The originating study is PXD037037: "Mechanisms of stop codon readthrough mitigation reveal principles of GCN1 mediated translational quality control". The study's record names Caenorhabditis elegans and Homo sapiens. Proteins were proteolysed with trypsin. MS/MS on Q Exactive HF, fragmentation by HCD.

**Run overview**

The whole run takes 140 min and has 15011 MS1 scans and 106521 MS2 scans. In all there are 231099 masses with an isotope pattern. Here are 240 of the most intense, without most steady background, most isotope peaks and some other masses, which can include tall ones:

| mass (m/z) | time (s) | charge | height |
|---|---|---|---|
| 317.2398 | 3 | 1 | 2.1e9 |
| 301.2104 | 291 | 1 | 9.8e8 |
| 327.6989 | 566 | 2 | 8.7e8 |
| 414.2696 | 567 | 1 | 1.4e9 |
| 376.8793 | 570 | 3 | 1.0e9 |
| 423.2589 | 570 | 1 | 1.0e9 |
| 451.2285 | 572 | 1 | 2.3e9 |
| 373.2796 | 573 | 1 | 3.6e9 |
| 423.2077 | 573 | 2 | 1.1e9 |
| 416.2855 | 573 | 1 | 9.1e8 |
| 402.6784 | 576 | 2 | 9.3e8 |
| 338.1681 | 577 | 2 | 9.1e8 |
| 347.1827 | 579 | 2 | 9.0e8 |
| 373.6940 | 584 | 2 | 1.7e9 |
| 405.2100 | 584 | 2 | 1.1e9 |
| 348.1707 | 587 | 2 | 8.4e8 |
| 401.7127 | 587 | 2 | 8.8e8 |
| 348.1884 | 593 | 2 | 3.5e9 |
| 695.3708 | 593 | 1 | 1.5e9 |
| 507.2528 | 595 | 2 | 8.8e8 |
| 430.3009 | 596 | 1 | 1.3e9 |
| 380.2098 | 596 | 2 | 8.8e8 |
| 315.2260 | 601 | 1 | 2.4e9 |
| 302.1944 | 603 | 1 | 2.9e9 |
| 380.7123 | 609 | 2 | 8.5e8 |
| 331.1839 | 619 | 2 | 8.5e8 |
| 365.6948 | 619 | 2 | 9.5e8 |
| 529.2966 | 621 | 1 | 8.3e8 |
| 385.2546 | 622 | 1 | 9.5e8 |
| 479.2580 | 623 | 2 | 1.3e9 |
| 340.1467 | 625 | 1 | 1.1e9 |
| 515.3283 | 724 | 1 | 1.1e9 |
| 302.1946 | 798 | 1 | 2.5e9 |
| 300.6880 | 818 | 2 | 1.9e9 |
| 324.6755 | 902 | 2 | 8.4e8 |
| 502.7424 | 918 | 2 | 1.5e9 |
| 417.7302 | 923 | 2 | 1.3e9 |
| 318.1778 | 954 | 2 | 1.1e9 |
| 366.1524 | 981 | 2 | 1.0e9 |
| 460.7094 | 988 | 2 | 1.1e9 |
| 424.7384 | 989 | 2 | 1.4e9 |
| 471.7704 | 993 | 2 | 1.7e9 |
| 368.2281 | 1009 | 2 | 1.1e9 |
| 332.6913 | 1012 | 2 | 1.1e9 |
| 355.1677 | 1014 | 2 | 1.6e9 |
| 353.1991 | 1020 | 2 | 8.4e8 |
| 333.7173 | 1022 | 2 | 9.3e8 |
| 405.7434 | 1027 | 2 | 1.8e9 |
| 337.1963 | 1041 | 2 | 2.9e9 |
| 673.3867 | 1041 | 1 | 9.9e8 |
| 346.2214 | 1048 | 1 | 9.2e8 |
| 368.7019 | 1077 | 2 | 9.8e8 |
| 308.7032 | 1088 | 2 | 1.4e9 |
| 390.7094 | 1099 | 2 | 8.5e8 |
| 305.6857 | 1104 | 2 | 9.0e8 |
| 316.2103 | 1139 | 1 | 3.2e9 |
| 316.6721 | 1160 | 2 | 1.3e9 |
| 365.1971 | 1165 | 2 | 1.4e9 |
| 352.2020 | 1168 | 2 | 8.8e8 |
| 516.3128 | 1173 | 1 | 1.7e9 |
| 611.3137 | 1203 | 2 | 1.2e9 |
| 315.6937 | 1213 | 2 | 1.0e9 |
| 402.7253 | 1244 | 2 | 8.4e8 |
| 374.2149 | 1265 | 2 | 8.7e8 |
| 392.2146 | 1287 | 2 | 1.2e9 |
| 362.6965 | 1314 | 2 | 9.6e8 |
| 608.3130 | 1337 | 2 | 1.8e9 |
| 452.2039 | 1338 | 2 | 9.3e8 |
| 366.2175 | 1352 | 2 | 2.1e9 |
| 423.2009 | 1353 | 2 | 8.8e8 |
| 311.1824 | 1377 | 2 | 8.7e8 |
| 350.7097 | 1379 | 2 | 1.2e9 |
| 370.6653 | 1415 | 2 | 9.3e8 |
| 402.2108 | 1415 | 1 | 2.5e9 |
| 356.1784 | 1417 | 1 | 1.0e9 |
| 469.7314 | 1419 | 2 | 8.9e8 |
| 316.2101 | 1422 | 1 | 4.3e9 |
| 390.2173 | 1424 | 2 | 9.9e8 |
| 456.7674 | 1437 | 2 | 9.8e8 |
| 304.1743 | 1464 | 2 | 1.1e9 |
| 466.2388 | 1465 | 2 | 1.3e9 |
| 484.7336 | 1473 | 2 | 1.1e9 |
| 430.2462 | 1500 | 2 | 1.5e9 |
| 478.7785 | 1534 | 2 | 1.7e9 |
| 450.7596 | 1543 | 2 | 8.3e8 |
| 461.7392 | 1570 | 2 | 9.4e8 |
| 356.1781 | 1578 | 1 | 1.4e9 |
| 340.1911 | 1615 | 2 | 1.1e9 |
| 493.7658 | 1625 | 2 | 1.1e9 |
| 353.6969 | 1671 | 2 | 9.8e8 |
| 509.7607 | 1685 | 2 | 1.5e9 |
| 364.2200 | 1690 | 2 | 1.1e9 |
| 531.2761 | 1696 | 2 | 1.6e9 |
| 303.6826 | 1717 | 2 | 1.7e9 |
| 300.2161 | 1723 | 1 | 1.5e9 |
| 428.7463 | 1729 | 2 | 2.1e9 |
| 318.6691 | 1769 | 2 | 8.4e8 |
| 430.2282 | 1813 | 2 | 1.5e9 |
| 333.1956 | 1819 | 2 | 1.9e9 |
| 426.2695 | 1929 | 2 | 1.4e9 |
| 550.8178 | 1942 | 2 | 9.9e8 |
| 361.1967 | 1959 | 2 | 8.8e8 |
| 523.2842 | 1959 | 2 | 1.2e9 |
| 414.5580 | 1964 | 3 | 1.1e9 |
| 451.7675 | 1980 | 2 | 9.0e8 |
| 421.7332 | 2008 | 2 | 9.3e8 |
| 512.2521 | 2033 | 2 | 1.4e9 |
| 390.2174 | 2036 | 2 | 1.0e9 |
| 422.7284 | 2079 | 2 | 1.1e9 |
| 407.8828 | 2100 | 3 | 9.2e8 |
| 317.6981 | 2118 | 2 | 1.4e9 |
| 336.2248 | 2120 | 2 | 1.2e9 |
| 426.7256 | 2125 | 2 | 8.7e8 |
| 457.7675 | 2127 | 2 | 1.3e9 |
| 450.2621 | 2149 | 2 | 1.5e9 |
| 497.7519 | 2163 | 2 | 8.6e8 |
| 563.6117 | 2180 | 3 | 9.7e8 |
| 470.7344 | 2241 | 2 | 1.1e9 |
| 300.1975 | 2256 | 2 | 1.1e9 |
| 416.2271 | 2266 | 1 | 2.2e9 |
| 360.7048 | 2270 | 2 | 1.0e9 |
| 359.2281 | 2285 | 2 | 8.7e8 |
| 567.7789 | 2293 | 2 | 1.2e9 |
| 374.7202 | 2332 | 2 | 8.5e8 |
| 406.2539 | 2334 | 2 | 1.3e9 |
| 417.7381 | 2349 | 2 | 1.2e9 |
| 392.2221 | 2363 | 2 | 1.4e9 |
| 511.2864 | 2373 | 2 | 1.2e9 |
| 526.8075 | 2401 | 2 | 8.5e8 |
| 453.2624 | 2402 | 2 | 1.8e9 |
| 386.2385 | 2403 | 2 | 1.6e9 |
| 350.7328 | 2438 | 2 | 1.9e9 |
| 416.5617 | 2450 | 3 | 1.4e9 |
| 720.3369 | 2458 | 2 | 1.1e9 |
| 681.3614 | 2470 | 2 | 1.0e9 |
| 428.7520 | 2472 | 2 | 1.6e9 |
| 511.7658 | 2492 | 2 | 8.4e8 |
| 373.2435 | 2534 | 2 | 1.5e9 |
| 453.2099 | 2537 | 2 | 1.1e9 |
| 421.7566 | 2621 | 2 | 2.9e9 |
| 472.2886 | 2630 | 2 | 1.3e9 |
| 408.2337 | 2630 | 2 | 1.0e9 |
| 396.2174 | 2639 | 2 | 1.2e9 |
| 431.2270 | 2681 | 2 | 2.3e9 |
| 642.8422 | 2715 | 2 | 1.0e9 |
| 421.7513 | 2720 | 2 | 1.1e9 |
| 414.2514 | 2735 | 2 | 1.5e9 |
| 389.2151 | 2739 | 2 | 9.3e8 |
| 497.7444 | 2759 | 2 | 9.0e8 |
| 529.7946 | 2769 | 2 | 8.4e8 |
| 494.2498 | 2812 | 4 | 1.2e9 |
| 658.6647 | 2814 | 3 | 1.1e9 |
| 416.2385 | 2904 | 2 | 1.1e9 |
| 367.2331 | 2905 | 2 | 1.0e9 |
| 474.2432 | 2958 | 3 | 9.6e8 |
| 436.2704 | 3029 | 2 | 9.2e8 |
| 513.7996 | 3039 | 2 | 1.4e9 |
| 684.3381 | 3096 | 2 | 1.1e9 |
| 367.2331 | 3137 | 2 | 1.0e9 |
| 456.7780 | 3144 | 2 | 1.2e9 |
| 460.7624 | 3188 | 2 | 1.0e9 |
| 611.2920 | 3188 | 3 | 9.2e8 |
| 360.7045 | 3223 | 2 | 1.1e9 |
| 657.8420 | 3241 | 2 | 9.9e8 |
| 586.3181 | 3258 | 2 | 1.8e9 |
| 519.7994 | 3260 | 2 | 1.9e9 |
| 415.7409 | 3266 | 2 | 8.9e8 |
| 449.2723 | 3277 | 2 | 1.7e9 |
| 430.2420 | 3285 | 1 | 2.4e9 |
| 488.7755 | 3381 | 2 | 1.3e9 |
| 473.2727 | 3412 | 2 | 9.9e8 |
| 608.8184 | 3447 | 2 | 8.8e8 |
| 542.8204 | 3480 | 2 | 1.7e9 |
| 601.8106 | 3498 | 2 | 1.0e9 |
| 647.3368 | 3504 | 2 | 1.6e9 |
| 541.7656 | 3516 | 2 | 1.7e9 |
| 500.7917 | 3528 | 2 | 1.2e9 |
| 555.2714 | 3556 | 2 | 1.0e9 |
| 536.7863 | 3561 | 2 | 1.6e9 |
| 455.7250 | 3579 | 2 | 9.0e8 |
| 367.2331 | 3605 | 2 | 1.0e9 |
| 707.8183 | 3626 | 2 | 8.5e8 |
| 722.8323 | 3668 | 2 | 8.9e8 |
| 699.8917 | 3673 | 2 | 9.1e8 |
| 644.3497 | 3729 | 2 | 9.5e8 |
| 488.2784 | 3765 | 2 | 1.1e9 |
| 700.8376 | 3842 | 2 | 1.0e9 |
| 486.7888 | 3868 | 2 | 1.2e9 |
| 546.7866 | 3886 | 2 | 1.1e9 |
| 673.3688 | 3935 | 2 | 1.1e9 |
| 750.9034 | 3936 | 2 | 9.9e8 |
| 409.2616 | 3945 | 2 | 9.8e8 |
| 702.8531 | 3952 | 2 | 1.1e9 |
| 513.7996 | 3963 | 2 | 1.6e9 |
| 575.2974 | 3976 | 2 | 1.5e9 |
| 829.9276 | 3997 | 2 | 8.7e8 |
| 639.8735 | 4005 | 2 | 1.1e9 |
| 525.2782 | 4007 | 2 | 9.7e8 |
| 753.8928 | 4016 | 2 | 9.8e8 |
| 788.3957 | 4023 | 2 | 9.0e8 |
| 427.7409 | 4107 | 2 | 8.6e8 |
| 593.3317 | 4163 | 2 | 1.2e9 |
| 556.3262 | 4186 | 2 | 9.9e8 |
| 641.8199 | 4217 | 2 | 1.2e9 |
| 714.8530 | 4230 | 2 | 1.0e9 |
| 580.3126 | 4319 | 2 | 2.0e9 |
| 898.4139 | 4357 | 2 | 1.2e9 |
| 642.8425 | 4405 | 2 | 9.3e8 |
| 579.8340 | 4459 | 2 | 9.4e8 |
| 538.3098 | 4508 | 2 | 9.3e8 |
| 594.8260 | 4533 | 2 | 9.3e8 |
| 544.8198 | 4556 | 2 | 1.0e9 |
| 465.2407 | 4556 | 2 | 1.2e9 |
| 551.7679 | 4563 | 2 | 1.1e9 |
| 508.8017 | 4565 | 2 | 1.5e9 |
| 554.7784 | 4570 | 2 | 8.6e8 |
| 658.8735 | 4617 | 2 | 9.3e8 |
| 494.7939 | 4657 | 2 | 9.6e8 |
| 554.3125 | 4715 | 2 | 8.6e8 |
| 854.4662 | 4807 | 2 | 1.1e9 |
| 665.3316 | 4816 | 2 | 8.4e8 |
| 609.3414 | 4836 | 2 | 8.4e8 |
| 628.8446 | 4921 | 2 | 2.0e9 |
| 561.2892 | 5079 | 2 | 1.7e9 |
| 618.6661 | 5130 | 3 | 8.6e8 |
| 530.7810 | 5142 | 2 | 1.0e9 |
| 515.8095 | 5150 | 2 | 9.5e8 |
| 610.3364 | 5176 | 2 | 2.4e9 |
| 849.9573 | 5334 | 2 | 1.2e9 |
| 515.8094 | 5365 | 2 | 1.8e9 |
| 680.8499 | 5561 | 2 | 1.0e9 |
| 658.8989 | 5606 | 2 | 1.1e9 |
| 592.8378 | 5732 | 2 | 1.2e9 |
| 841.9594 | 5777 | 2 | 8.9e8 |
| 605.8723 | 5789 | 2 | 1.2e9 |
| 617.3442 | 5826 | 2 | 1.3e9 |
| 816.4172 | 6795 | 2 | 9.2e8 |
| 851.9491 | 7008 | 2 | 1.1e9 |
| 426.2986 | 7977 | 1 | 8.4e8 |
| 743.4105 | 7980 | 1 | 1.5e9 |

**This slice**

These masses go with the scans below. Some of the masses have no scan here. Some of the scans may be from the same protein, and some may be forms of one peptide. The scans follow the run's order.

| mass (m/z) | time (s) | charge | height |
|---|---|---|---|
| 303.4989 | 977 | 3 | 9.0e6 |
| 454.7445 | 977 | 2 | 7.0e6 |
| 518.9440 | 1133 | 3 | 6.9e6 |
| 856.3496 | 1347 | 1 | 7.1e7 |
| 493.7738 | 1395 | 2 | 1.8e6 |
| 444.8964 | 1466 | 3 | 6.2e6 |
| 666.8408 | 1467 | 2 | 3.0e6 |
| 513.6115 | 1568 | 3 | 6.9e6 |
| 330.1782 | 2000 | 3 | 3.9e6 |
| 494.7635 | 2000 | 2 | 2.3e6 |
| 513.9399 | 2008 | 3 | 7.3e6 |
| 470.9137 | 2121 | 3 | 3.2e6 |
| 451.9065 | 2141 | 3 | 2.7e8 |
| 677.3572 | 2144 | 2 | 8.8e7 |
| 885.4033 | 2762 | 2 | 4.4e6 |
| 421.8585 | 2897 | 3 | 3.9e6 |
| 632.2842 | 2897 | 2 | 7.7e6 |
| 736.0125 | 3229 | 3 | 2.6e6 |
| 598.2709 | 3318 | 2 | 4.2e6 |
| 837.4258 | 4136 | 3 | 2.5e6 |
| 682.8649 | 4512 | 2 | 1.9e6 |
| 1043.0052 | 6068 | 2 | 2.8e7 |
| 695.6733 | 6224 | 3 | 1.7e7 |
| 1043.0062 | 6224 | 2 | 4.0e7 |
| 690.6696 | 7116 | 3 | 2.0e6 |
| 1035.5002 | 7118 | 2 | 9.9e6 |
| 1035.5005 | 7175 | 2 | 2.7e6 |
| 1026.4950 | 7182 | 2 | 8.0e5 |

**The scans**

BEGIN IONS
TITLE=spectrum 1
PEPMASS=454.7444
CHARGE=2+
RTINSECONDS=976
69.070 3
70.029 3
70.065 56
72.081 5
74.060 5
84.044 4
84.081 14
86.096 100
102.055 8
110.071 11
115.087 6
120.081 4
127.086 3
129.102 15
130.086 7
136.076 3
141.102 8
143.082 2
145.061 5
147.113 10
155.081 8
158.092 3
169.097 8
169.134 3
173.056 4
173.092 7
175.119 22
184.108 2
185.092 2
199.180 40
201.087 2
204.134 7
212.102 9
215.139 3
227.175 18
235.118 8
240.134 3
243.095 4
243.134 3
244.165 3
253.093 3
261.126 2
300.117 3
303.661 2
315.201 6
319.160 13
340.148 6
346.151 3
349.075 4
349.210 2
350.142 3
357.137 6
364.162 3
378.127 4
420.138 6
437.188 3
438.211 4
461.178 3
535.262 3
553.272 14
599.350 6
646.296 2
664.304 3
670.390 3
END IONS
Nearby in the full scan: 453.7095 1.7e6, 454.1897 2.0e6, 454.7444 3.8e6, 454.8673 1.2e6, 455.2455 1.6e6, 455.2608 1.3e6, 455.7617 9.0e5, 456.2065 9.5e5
Candidate sequences:
1) ILEPHN(+0.98)GK, probability 99%
Source protein: Tyrosine-protein phosphatase non-receptor type 1 (PTPN1, P18031, Homo sapiens)
Ions assigned: imm(P) at 70.065, imm(E-H2O) at 84.044, imm(K-NH3) at 84.081, imm(L/I) at 86.096, imm(E) at 102.055, imm(H) at 110.071, y1-H2O+ at 129.102, y1-NH3+ at 130.086, int. N(+0.98)G-CO at 145.061, y1+ at 147.113, int. N(+0.98)G at 173.056, a2+ at 199.180, y2+ at 204.134, int. LE-CO at 215.139, b2+ at 227.175, int. PH at 235.118, int. LE at 243.134, int. HN(+0.98) at 253.093, y3+ at 319.160, int. EPH-H2O at 346.151, int. EPH at 364.162, y4-H2O+ at 438.211, y5+ at 553.272, y6-H2O+ at 664.304

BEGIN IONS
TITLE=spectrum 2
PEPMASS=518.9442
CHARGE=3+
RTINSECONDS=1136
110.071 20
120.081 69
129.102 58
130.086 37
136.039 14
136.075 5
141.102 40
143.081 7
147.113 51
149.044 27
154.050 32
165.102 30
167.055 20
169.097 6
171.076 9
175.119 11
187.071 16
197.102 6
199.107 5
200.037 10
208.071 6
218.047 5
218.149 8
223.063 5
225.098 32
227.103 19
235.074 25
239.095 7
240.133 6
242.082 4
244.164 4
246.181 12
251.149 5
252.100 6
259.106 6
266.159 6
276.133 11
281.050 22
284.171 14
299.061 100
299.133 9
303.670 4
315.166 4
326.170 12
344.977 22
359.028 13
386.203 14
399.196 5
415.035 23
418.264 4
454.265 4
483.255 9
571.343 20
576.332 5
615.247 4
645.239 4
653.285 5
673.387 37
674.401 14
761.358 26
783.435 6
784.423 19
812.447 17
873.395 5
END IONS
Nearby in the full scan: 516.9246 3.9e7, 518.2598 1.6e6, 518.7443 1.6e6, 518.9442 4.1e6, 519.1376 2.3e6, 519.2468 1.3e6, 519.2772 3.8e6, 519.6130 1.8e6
Candidate sequences:
1) K(+57.02)EAPPM(+15.99)EKPEVVK, probability 35%
2) none of these, probability 65%
Source protein: Small ribosomal subunit protein uS19 (RPS15, P62841, Homo sapiens), if the peptide is right
Ions assigned: y1-H2O+ at 129.102, y1-NH3+ at 130.086, y1+ at 147.113, y2+ at 246.181, b2+ at 315.166, b3+ at 386.203, b4+ at 483.255, y5+ at 571.343

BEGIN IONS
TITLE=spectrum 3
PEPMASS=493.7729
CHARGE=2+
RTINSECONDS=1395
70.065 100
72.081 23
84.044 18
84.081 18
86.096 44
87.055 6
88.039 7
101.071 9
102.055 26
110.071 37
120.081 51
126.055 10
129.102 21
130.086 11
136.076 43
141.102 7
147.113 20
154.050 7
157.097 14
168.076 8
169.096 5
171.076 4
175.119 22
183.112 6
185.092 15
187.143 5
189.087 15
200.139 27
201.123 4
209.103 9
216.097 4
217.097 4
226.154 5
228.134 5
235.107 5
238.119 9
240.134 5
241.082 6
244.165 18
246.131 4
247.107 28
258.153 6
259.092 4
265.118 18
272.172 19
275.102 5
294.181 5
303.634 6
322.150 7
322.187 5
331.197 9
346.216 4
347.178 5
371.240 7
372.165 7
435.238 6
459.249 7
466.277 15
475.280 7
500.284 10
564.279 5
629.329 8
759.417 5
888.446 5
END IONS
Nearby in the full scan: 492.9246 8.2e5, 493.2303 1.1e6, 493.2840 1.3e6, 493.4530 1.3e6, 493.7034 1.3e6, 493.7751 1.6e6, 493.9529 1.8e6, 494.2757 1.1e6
Candidate sequences:
1) NLYAHIQK, probability 80%
2) none of these, probability 20%
Source protein: Receptor-type tyrosine-protein phosphatase F (PTPRF, P10586, Homo sapiens), if the peptide is right
Ions assigned: imm(Q-NH3) at 84.044, imm(K-NH3) at 84.081, imm(L/I) at 86.096, a1+ at 87.055, imm(Q) at 101.071, imm(H) at 110.071, y1-H2O+ at 129.102, y1-NH3+ at 130.086, imm(Y) at 136.076, y1+ at 147.113, a2+ at 200.139, b2+ at 228.134, int. AHI at 322.187, int. YAH at 372.165, y6+ at 759.417

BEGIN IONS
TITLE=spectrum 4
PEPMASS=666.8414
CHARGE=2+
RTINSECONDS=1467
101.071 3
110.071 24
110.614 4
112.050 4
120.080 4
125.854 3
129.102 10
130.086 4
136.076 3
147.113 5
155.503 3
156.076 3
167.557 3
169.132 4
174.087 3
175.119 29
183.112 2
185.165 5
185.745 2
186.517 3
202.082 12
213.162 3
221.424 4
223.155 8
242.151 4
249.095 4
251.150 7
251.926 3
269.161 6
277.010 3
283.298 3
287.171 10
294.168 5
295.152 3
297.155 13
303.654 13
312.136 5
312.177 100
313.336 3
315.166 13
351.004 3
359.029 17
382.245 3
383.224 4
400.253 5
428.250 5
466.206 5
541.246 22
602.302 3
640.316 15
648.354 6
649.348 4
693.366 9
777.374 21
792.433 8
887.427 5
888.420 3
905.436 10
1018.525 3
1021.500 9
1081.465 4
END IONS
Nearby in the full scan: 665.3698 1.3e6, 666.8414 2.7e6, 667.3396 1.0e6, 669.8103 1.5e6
Candidate sequences:
1) GGSLLQHVGGDHR, probability 99%
Source protein: E3 ubiquitin-protein ligase RNFT2 (RNFT2, Q96EX2, Homo sapiens)
Ions assigned: imm(Q) at 101.071, imm(H) at 110.071, a3+ at 174.087, y1+ at 175.119, b3+ at 202.082, int. LQ at 242.151, a4+ at 287.171, y2-H2O+ at 294.168, y2-NH3+ at 295.152, b4-H2O+ at 297.155, y2+ at 312.177, b4+ at 315.166, a5+ at 400.253, b5+ at 428.250, y5+ at 541.246, y6+ at 640.316, b7+ at 693.366, y7+ at 777.374, b8+ at 792.433, y8-H2O+ at 887.427, y8+ at 905.436, y9+ at 1018.525, b11+ at 1021.500

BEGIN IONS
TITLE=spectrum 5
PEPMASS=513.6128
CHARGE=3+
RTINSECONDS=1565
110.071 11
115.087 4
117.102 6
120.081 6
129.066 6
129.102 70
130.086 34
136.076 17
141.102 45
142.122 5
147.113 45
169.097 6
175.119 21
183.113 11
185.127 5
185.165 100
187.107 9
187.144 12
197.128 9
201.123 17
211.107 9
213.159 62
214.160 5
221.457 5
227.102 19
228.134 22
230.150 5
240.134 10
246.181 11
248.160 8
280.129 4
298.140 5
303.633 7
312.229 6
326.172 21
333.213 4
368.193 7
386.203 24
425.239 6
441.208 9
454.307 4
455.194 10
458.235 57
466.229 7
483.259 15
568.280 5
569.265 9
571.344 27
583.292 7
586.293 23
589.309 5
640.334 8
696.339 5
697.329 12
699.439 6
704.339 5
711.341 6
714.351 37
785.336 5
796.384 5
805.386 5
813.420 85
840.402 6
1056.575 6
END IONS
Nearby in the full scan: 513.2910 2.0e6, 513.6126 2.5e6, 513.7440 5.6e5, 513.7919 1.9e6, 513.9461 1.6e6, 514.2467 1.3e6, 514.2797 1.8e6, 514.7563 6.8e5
Candidate sequences:
1) K(+57.02)EAPPMEKPEVVK, probability 70%
2) none of these, probability 30%
Source protein: Small ribosomal subunit protein uS19 (RPS15, P62841, Homo sapiens), if the peptide is right
Ions assigned: y1-H2O+ at 129.102, y1-NH3+ at 130.086, y1+ at 147.113, y2+ at 246.181, b2-NH3+ at 298.140, b3-H2O+ at 368.193, b3+ at 386.203, b4-NH3+ at 466.229, b4+ at 483.259, y5+ at 571.344, y6+ at 699.439, y9+ at 1056.575

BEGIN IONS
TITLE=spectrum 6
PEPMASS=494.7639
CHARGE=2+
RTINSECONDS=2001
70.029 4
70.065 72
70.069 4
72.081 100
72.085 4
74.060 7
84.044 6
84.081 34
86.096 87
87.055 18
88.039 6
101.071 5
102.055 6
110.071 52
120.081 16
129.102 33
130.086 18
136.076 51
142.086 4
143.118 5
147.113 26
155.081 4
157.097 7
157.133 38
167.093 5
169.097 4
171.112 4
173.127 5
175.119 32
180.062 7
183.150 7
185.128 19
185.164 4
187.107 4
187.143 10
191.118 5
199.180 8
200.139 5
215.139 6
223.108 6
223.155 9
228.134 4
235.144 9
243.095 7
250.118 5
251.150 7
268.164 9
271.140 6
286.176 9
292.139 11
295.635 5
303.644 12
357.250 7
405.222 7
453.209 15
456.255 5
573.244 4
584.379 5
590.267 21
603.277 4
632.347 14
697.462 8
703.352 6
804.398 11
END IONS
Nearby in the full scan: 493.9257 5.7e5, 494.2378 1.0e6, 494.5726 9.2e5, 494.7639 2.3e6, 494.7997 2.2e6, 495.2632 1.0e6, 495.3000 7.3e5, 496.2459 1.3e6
Candidate sequences:
1) ALTLHYDR, probability 98%
Source protein: Store-operated calcium entry-associated regulatory factor (SARAF, Q96BY9, Homo sapiens)
Ions assigned: imm(T) at 74.060, imm(L/I) at 86.096, imm(D) at 88.039, imm(H) at 110.071, imm(Y) at 136.076, a2+ at 157.133, y1+ at 175.119, b2+ at 185.128, b3-H2O+ at 268.164, b3+ at 286.176, y4++ at 295.635, y3+ at 453.209, y4-NH3+ at 573.244, y4+ at 590.267, y5+ at 703.352, y6+ at 804.398

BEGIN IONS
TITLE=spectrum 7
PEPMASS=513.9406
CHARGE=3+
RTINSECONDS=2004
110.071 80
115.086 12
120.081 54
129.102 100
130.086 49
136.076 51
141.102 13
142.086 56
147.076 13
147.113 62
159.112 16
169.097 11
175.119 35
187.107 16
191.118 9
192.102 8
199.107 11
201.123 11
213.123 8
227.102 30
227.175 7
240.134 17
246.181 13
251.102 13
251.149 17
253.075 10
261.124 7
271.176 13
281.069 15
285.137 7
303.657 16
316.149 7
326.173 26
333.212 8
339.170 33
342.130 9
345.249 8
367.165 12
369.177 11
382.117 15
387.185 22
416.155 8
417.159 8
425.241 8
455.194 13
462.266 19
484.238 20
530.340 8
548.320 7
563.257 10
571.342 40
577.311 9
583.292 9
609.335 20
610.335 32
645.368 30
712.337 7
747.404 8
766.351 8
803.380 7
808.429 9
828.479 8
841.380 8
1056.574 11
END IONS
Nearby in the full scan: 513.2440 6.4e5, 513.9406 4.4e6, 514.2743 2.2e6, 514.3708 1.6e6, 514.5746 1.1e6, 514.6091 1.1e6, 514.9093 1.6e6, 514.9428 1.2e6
Candidate sequences:
1) K(+58.01)EAPPMEKPEVVK, probability 75%
2) none of these, probability 25%
Source protein: Small ribosomal subunit protein uS19 (RPS15, P62841, Homo sapiens), if the peptide is right
Ions assigned: y1-H2O+ at 129.102, y1-NH3+ at 130.086, y1+ at 147.113, a1+ at 159.112, y2+ at 246.181, b2+ at 316.149, int. PEV at 326.173, y3+ at 345.249, b3-H2O+ at 369.177, b3+ at 387.185, int. PEVV at 425.241, int. PPME at 455.194, b4+ at 484.238, y5+ at 571.342, y10++ at 577.311, int. PPMEK at 583.292, b6+ at 712.337, y7+ at 828.479, b7+ at 841.380, y9+ at 1056.574

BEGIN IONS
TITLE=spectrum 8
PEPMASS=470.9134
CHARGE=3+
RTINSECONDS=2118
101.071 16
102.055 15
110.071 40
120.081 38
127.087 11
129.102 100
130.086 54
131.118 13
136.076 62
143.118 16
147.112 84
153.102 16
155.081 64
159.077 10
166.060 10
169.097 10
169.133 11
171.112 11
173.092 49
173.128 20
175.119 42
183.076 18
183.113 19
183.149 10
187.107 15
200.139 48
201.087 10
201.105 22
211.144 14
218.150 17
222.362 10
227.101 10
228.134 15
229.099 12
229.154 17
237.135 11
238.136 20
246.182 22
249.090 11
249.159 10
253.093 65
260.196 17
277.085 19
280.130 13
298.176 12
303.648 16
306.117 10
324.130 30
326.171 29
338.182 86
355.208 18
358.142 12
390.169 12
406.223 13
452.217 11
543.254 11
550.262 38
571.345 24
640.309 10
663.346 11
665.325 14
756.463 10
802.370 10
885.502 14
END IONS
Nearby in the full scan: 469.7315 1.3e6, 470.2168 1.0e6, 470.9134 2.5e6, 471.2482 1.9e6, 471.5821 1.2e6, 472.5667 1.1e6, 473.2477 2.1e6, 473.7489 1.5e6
Candidate sequences:
1) EAPPMEK(+57.02)PEVVK, probability 75%
2) none of these, probability 25%
Source protein: Small ribosomal subunit protein uS19 (RPS15, P62841, Homo sapiens), if the peptide is right
Ions assigned: a1+ at 102.055, y1-H2O+ at 129.102, y1-NH3+ at 130.086, y1+ at 147.112, a2+ at 173.092, y3++ at 173.128, b2-H2O+ at 183.076, b2+ at 201.087, y2-NH3+ at 229.154, y2+ at 246.182, b3-H2O+ at 280.130, int. PEV at 326.171, int. PME at 358.142, y5+ at 571.345, int. PPMEK(+57.02) at 640.309, y6+ at 756.463, y7+ at 885.502

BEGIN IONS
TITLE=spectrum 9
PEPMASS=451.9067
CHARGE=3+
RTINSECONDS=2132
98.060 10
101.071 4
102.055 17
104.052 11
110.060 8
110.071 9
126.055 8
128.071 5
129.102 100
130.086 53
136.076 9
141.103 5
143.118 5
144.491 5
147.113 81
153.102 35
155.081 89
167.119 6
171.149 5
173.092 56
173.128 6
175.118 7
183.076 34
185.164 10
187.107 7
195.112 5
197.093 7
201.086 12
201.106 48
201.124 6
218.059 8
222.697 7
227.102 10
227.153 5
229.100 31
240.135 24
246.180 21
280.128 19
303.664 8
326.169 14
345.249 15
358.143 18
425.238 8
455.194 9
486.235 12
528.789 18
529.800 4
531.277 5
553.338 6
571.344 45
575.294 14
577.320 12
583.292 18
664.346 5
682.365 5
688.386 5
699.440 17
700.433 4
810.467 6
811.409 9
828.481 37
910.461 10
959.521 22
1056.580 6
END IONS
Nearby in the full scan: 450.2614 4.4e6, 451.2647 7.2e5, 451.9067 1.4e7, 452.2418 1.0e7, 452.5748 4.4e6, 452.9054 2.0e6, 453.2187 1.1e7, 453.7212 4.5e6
Candidate sequences:
1) EAPPMEKPEVVK, probability 99%
Source protein: Small ribosomal subunit protein uS19 (RPS15, P62841, Homo sapiens)
Ions assigned: a1+ at 102.055, imm(M) at 104.052, y1-H2O+ at 129.102, y1-NH3+ at 130.086, y1+ at 147.113, int. PP-CO at 167.119, a2+ at 173.092, y3++ at 173.128, b2-H2O+ at 183.076, int. PP at 195.112, b2+ at 201.086, int. PM-CO at 201.106, int. PE at 227.102, int. PM at 229.100, y2+ at 246.180, b3-H2O+ at 280.128, int. PEV at 326.169, y3+ at 345.249, int. PME at 358.143, int. PEVV at 425.238, int. PPME at 455.194, int. PMEK at 486.235, y9++ at 528.789, y5-H2O+ at 553.338, y5+ at 571.344, y10++ at 577.320, int. PPMEK at 583.292, y6+ at 699.440, y7-H2O+ at 810.467, y7+ at 828.481, y8+ at 959.521, y9+ at 1056.580

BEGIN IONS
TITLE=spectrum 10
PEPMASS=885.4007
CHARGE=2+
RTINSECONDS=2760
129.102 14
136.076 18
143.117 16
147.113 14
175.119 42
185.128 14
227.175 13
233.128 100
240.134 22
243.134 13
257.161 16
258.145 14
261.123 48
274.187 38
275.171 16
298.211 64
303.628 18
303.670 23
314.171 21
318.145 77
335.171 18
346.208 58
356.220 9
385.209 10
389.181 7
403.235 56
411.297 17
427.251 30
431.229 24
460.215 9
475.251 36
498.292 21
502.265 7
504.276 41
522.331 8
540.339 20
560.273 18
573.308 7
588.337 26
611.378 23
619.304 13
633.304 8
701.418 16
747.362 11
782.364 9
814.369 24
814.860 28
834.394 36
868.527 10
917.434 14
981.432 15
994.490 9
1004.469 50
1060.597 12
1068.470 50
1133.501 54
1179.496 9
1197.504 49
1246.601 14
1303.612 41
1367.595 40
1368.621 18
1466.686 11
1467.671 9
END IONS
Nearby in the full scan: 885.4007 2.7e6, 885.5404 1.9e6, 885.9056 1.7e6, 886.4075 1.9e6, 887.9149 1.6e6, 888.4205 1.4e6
Candidate sequences:
1) AAPYGIESM(+15.99)SQDTEVR, probability 99%
Source protein: Tyrosine-protein phosphatase non-receptor type 1 (PTPN1, P18031, Homo sapiens)
Ions assigned: imm(Y) at 136.076, y1+ at 175.119, b3+ at 240.134, y2-NH3+ at 257.161, y2+ at 274.187, int. PYG at 318.145, int. APYG at 389.181, y3+ at 403.235, int. PYGI at 431.229, b5+ at 460.215, y4+ at 504.276, int. PYGIE at 560.273, b6+ at 573.308, y5+ at 619.304, y6+ at 747.362, y14-CH4SO++ at 782.364, y14++ at 814.369, y7+ at 834.394, y8-CH4SO+ at 917.434, y8+ at 981.432, y9-CH4SO+ at 1004.469, y9+ at 1068.470, b11-H2O+ at 1133.501, y10-H2O+ at 1179.496, y10+ at 1197.504, y12-CH4SO+ at 1303.612, b13+ at 1367.595

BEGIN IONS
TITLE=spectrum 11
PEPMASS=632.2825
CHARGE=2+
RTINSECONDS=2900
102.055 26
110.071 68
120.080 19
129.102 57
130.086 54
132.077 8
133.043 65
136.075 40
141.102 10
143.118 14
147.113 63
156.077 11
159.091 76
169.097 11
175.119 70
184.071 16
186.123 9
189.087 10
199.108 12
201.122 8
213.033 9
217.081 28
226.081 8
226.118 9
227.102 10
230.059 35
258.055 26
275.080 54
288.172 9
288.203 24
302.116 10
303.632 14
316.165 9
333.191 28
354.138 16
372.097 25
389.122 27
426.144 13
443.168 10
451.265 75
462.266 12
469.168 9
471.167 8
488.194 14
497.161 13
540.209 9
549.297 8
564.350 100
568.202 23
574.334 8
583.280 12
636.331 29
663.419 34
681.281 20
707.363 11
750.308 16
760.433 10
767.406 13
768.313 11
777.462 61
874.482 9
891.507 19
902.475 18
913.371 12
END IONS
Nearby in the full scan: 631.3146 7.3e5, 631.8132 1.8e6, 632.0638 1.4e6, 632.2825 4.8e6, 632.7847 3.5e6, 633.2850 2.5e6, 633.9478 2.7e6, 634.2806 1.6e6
Candidate sequences:
1) DEDHALSYWK, probability 99%
Source protein: Tyrosine-protein phosphatase non-receptor type 1 (PTPN1, P18031, Homo sapiens)
Ions assigned: imm(E) at 102.055, imm(H) at 110.071, y1-H2O+ at 129.102, y1-NH3+ at 130.086, imm(Y) at 136.075, y1+ at 147.113, imm(W) at 159.091, a2+ at 217.081, y2-NH3+ at 316.165, y2+ at 333.191, a4+ at 469.168, b4+ at 497.161, b5+ at 568.202, y4+ at 583.280, b6+ at 681.281, b7-H2O+ at 750.308, y6+ at 767.406, b7+ at 768.313, b8-H2O+ at 913.371

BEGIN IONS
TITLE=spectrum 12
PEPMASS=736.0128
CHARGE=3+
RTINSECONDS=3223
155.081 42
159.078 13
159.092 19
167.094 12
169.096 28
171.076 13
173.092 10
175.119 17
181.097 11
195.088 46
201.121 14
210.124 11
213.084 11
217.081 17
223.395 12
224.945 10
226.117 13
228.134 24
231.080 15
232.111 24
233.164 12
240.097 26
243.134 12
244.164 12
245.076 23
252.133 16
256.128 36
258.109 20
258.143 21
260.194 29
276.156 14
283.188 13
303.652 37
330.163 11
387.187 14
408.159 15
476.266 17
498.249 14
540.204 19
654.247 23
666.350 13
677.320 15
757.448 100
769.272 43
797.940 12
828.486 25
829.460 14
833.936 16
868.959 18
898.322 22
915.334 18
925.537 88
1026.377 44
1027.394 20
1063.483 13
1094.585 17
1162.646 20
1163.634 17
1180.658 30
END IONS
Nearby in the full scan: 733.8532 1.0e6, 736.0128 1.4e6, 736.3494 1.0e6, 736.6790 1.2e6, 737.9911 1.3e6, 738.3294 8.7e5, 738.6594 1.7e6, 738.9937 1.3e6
Candidate sequences:
1) GHSEEGGDEQPGTPAPALSELK, probability 99%
Source protein: E3 ubiquitin-protein ligase RNFT2 (RNFT2, Q96EX2, Homo sapiens)
Ions assigned: int. PG at 155.081, int. GT at 159.078, a2+ at 167.094, int. PA at 169.096, b2+ at 195.088, int. SE at 217.081, int. QP at 226.117, int. EQ-H2O at 240.097, int. EL at 243.134, int. DE at 245.076, int. PGT at 256.128, int. EQ at 258.109, y2+ at 260.194, y4+ at 476.266, b5+ at 540.204, b7+ at 654.247, y7+ at 757.448, b8+ at 769.272, y8+ at 828.486, b9+ at 898.322, y9+ at 925.537, b10+ at 1026.377, y12-H2O+ at 1162.646, y12-NH3+ at 1163.634, y12+ at 1180.658

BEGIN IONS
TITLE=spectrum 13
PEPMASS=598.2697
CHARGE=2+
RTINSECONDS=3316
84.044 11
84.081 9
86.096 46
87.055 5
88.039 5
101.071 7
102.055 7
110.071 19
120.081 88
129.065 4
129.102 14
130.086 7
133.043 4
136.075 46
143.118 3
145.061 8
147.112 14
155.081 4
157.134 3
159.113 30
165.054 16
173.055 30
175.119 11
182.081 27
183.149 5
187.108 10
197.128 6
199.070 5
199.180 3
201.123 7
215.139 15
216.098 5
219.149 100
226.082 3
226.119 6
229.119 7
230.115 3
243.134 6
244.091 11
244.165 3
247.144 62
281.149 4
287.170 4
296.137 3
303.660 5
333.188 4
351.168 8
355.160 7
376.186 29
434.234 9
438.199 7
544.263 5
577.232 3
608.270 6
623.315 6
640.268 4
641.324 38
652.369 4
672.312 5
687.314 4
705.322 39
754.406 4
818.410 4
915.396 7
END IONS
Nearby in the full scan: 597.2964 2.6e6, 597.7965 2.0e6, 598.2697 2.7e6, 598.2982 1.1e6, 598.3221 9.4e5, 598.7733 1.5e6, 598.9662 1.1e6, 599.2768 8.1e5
Candidate sequences:
1) DGATSAHFQVY, probability 99%
Source protein: E3 ubiquitin-protein ligase RNFT2 (RNFT2, Q96EX2, Homo sapiens)
Ions assigned: imm(Q-NH3) at 84.044, a1+ at 88.039, imm(Q) at 101.071, imm(H) at 110.071, imm(F) at 120.081, imm(Y) at 136.075, a2+ at 145.061, b2+ at 173.055, y1+ at 182.081, a3+ at 216.098, b3-H2O+ at 226.082, int. GAT at 230.115, b3+ at 244.091, y2+ at 281.149, int. SAH at 296.137, b7+ at 640.268, b9+ at 915.396

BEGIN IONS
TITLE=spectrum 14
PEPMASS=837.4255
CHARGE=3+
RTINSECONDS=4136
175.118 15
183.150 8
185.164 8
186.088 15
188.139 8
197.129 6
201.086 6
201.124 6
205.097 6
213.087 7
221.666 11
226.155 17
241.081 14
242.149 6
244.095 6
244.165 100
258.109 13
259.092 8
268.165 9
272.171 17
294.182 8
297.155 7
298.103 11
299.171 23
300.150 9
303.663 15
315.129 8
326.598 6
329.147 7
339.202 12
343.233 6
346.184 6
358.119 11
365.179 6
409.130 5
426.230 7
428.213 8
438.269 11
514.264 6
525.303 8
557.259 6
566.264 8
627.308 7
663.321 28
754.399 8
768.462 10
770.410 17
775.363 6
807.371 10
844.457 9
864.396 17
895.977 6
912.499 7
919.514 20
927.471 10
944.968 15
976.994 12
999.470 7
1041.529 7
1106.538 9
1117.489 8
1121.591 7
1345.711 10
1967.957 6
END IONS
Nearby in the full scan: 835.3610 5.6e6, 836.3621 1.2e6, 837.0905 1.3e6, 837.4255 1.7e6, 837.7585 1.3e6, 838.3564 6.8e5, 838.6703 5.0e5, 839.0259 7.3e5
Candidate sequences:
1) LGQEEVEEERGPAM(+15.99)AVSPLGAVPK picked at isotope +1, probability 90%
Source protein: Peroxisomal leader peptide-processing protease (TYSND1, Q2T9J0, Homo sapiens)
Ions assigned: y2-H2O+ at 226.155, int. LGA at 242.149, y2+ at 244.165, int. PLG at 268.165, b3+ at 299.171, int. GQE at 315.129, int. PLGA at 339.202, y3+ at 343.233, b4+ at 428.213, int. PLGAV at 438.269, b5+ at 557.259, y8+ at 768.462, y18++ at 927.471, y20++ at 1041.529

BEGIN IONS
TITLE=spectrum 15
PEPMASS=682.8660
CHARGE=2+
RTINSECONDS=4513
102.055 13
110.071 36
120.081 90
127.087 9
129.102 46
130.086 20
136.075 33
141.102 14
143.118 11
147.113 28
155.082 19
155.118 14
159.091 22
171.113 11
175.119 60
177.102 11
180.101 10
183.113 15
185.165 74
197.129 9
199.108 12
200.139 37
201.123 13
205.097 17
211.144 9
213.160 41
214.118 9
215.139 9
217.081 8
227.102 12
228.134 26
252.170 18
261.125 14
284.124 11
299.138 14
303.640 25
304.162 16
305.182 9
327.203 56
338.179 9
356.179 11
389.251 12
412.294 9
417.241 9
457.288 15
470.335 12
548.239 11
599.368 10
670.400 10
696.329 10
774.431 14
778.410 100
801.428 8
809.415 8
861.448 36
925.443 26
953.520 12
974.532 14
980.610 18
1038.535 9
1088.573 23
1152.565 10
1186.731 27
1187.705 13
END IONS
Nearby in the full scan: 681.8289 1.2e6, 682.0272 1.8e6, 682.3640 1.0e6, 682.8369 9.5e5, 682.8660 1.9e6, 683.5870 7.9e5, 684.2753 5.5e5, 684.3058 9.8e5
Candidate sequences:
1) LVNIM(+15.99)PYELTR, probability 99%
Source protein: Receptor-type tyrosine-protein phosphatase F (PTPRF, P10586, Homo sapiens)
Ions assigned: imm(E) at 102.055, imm(Y) at 136.075, y1+ at 175.119, a2+ at 185.165, b2+ at 213.160, b3+ at 327.203, y3+ at 389.251, y6+ at 778.410, y7-CH4SO+ at 861.448, y7+ at 925.443, y8-CH4SO+ at 974.532, y8+ at 1038.535, y9-CH4SO+ at 1088.573, y9+ at 1152.565

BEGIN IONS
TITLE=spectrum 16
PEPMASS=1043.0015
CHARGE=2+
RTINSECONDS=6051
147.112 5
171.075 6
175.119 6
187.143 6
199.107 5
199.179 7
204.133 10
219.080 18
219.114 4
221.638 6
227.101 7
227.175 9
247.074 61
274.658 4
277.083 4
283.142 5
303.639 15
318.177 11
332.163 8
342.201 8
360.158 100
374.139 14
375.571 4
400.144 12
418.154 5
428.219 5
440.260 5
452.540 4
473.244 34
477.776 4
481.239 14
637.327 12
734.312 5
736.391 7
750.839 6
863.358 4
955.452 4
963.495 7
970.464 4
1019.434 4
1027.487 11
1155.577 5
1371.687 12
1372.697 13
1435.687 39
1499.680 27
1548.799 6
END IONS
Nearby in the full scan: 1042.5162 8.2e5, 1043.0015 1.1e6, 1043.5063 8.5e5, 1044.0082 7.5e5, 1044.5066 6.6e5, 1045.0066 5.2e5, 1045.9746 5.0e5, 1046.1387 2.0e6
Candidate sequences:
1) DMIILPEM(+15.99)VGSM(+15.99)VGVYNGK, probability 99%
Source protein: Small ribosomal subunit protein uS19 (RPS15, P62841, Homo sapiens)
Ions assigned: y1+ at 147.112, int. PE-CO at 199.107, int. II-CO at 199.179, y2+ at 204.133, a2+ at 219.080, int. PE at 227.101, int. II at 227.175, b2+ at 247.074, int. EM(+15.99) at 277.083, y3+ at 318.177, a3+ at 332.163, b3+ at 360.158, int. PEM(+15.99) at 374.139, b4+ at 473.244, y4+ at 481.239, y6+ at 637.327, y7+ at 736.391, y9+ at 970.464, y10+ at 1027.487, y14-CH4SO+ at 1435.687, y14+ at 1499.680

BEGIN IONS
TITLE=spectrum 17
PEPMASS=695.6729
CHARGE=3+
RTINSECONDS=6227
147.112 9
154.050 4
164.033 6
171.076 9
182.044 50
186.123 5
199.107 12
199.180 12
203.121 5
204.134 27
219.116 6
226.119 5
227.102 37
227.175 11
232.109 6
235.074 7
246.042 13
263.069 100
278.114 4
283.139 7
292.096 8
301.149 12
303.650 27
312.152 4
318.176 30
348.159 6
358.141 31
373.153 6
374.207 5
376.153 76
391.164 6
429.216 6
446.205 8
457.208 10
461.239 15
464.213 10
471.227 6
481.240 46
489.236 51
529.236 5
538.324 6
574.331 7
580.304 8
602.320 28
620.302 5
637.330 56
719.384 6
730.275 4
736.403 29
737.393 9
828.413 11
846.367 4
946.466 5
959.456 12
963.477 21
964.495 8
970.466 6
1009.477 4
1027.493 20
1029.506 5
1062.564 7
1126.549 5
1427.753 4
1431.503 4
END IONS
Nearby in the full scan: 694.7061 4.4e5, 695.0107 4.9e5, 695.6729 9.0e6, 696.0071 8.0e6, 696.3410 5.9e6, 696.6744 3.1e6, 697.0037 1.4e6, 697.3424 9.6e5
The same neutral mass as scan 16, at another charge, but 3 min later. A modification may sit on another residue here, which would move the fragments between the two sites. Shared peaks include that scan's y1+, y2+, y3+, y4+, y6+, y7+, y9+ and y10+.
Candidate sequences:
1) DM(+15.99)IILPEMVGSM(+15.99)VGVYNGK, probability 99%
Source protein: Small ribosomal subunit protein uS19 (RPS15, P62841, Homo sapiens)
Ions assigned: y1+ at 147.112, y2-H2O+ at 186.123, int. PE-CO at 199.107, int. II-CO at 199.180, y2+ at 204.134, int. PE at 227.102, int. II at 227.175, a2+ at 235.074, b2+ at 263.069, int. YN at 278.114, int. GSM(+15.99) at 292.096, y3-NH3+ at 301.149, b3-CH4SO+ at 312.152, y3+ at 318.176, a3+ at 348.159, b3-H2O+ at 358.141, b3+ at 376.153, int. VGSM(+15.99) at 391.164, int. PEMV at 457.208, a4+ at 461.239, y4-NH3+ at 464.213, b4-H2O+ at 471.227, y4+ at 481.240, b4+ at 489.236, b5-CH4SO+ at 538.324, y5+ at 580.304, b5+ at 602.320, y6-NH3+ at 620.302, y6+ at 637.330, y7+ at 736.403, b7+ at 828.413, b8+ at 959.456, y9+ at 970.466, y10-H2O+ at 1009.477, y10+ at 1027.493, y11+ at 1126.549

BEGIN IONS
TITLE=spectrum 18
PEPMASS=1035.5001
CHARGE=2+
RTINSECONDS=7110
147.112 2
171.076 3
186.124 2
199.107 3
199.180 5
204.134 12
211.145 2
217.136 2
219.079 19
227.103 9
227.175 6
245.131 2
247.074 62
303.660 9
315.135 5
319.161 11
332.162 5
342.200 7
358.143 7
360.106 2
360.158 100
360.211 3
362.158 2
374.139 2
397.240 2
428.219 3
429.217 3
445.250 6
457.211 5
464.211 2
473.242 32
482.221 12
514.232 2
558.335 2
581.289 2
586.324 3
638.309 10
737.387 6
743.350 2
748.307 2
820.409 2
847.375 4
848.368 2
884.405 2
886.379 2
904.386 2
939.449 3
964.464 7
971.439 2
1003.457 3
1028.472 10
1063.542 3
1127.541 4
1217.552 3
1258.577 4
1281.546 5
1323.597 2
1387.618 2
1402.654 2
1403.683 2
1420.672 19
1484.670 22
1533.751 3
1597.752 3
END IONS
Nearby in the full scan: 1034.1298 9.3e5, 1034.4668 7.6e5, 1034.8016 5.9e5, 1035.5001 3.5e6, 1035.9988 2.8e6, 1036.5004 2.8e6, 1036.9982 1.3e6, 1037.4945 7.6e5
Relative to scan 16, this peptide measures about 15.00 Da lighter. Shared peaks include scan 16's b2+, b3+, b4+, y1+ and y2+. Shifted by that mass: scan 16's y14+ to 1484.670.
Candidate sequences:
1) DMIILPEMVGSM(+15.99)VGVYN(+0.98)GK, probability 99%
Source protein: Small ribosomal subunit protein uS19 (RPS15, P62841, Homo sapiens)
Ions assigned: y1+ at 147.112, y2-H2O+ at 186.124, int. PE-CO at 199.107, int. II-CO at 199.180, y2+ at 204.134, int. LP at 211.145, int. MI-CO at 217.136, a2+ at 219.079, int. PE at 227.103, int. II at 227.175, int. MI at 245.131, b2+ at 247.074, y3+ at 319.161, a3+ at 332.162, int. PEM at 358.143, b3+ at 360.158, int. PEMV at 457.211, y4-H2O+ at 464.211, b4+ at 473.242, y4+ at 482.221, int. PEMVG at 514.232, y5+ at 581.289, b5+ at 586.324, y6+ at 638.309, y7+ at 737.387, y8+ at 884.405, y10-CH4SO+ at 964.464, y9+ at 971.439, y10+ at 1028.472, y11-CH4SO+ at 1063.542, y11+ at 1127.541, y12+ at 1258.577, y13+ at 1387.618, y14-CH4SO+ at 1420.672, y14+ at 1484.670, y15-CH4SO+ at 1533.751, y15+ at 1597.752

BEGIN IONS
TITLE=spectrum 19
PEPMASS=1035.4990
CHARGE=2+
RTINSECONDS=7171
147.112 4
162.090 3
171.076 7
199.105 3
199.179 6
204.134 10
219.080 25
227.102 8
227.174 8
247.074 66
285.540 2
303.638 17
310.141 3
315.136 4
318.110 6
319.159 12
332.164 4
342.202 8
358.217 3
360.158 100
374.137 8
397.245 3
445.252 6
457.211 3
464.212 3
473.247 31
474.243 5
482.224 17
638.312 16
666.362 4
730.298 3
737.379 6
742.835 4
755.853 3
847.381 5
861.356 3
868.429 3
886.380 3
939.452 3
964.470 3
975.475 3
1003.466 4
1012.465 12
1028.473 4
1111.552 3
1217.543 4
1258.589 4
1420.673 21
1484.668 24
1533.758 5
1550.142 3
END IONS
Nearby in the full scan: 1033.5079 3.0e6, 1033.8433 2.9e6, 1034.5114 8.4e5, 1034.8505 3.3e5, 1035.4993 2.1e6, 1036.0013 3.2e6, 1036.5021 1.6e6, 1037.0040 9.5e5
The same precursor as scan 18. A modification may sit on another residue here, which would move the fragments between the two sites. Recurring here: scan 18's y1+, y2+, y3+, y4+, y6+, y7+, y12+ and y14+.
Candidate sequences:
1) DMIILPEM(+15.99)VGSMVGVYN(+0.98)GK, probability 99%
Source protein: Small ribosomal subunit protein uS19 (RPS15, P62841, Homo sapiens)
Ions assigned: y1+ at 147.112, int. PE-CO at 199.105, int. II-CO at 199.179, y2+ at 204.134, a2+ at 219.080, int. PE at 227.102, int. II at 227.174, b2+ at 247.074, y3+ at 319.159, a3+ at 332.164, int. MII at 358.217, b3+ at 360.158, int. PEM(+15.99) at 374.137, y4-H2O+ at 464.212, b4+ at 473.247, y4+ at 482.224, y6+ at 638.312, y7+ at 737.379, y14++ at 742.835, y8+ at 868.429, y10+ at 1012.465, y11+ at 1111.552, y12+ at 1258.589, y14-CH4SO+ at 1420.673, y14+ at 1484.668, y15-CH4SO+ at 1533.758

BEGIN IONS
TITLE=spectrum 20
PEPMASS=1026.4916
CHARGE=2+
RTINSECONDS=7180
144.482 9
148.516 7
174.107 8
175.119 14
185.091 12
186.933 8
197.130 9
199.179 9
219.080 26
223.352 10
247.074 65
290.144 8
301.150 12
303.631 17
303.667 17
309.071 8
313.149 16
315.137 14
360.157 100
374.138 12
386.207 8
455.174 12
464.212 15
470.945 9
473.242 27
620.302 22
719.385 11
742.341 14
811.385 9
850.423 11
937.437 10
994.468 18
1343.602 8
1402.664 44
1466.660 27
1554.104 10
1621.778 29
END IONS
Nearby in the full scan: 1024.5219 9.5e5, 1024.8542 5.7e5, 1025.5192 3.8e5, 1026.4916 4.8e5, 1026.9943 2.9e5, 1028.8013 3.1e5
Compared with scan 16, the neutral mass is about 33.02 Da lighter. The peaks in common include that scan's b2+, b3+ and b4+. Shifted by that mass: scan 16's y9+ to 937.437, y10+ to 994.468, y14+ to 1466.660.
Candidate sequences:
1) DMIILPEM(+15.99)VGSMVGVYN(-17.03)GK, probability 70%
2) none of these, probability 30%
Source protein: Small ribosomal subunit protein uS19 (RPS15, P62841, Homo sapiens), if the peptide is right
Ions assigned: a2+ at 219.080, b2+ at 247.074, y3+ at 301.150, b3+ at 360.157, int. PEM(+15.99) at 374.138, y4+ at 464.212, b4+ at 473.242, y6+ at 620.302, y9+ at 937.437, y10+ at 994.468, y14-CH4SO+ at 1402.664, y14+ at 1466.660

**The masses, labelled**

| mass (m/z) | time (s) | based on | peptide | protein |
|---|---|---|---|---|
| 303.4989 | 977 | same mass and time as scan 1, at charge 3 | ILEPHN(+0.98)GK | PTPN1 |
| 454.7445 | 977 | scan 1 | ILEPHN(+0.98)GK | PTPN1 |
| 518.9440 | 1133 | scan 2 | K(+57.02)EAPPM(+15.99)EKPEVVK (only a guess) | RPS15, if the peptide is right |
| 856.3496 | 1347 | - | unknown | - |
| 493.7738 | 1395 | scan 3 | NLYAHIQK (uncertain) | PTPRF, if the peptide is right |
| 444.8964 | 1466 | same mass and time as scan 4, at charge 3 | GGSLLQHVGGDHR | RNFT2 |
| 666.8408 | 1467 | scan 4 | GGSLLQHVGGDHR | RNFT2 |
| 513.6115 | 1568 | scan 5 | K(+57.02)EAPPMEKPEVVK (uncertain) | RPS15, if the peptide is right |
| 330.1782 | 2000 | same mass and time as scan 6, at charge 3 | ALTLHYDR | SARAF |
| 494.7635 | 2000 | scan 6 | ALTLHYDR | SARAF |
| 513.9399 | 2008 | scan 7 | K(+58.01)EAPPMEKPEVVK (uncertain) | RPS15, if the peptide is right |
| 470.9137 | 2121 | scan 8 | EAPPMEK(+57.02)PEVVK (uncertain) | RPS15, if the peptide is right |
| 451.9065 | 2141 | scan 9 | EAPPMEKPEVVK | RPS15 |
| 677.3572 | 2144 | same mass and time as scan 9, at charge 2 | EAPPMEKPEVVK | RPS15 |
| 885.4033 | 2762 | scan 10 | AAPYGIESM(+15.99)SQDTEVR | PTPN1 |
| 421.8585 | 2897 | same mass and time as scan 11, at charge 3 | DEDHALSYWK | PTPN1 |
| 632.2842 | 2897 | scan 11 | DEDHALSYWK | PTPN1 |
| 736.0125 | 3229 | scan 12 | GHSEEGGDEQPGTPAPALSELK | RNFT2 |
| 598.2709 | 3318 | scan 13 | DGATSAHFQVY | RNFT2 |
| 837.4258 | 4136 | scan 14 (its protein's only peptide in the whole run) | LGQEEVEEERGPAM(+15.99)AVSPLGAVPK picked at isotope +1 | TYSND1 (rests on one peptide) |
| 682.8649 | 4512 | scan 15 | LVNIM(+15.99)PYELTR | PTPRF |
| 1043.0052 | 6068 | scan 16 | DMIILPEM(+15.99)VGSM(+15.99)VGVYNGK | RPS15 |
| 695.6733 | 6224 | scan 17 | DM(+15.99)IILPEMVGSM(+15.99)VGVYNGK | RPS15 |
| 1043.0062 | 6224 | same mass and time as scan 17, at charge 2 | DM(+15.99)IILPEMVGSM(+15.99)VGVYNGK | RPS15 |
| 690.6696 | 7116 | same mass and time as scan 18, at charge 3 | DMIILPEMVGSM(+15.99)VGVYN(+0.98)GK | RPS15 |
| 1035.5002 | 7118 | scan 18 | DMIILPEMVGSM(+15.99)VGVYN(+0.98)GK | RPS15 |
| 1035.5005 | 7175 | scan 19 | DMIILPEM(+15.99)VGSMVGVYN(+0.98)GK | RPS15 |
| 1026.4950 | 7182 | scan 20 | DMIILPEM(+15.99)VGSMVGVYN(-17.03)GK (uncertain) | RPS15, if the peptide is right |

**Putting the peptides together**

- Scans 1, 10 and 11: 3 peptides of Tyrosine-protein phosphatase non-receptor type 1 (PTPN1, P18031, Homo sapiens). These scans cover residues 316-323, 356-371 and 398-407 of its 435 residues.
- Scans 4, 12 and 13: 3 peptides of E3 ubiquitin-protein ligase RNFT2 (RNFT2, Q96EX2, Homo sapiens). These scans cover residues 123-157 and 434-444 of its 444 residues.
- Scans 9, 16, 17, 18 and 19: 2 peptides of Small ribosomal subunit protein uS19 (RPS15, P62841, Homo sapiens). These scans cover residues 66-77 and 82-100 of its 145 residues. Scans 2, 5, 7, 8 and 20 may belong here too.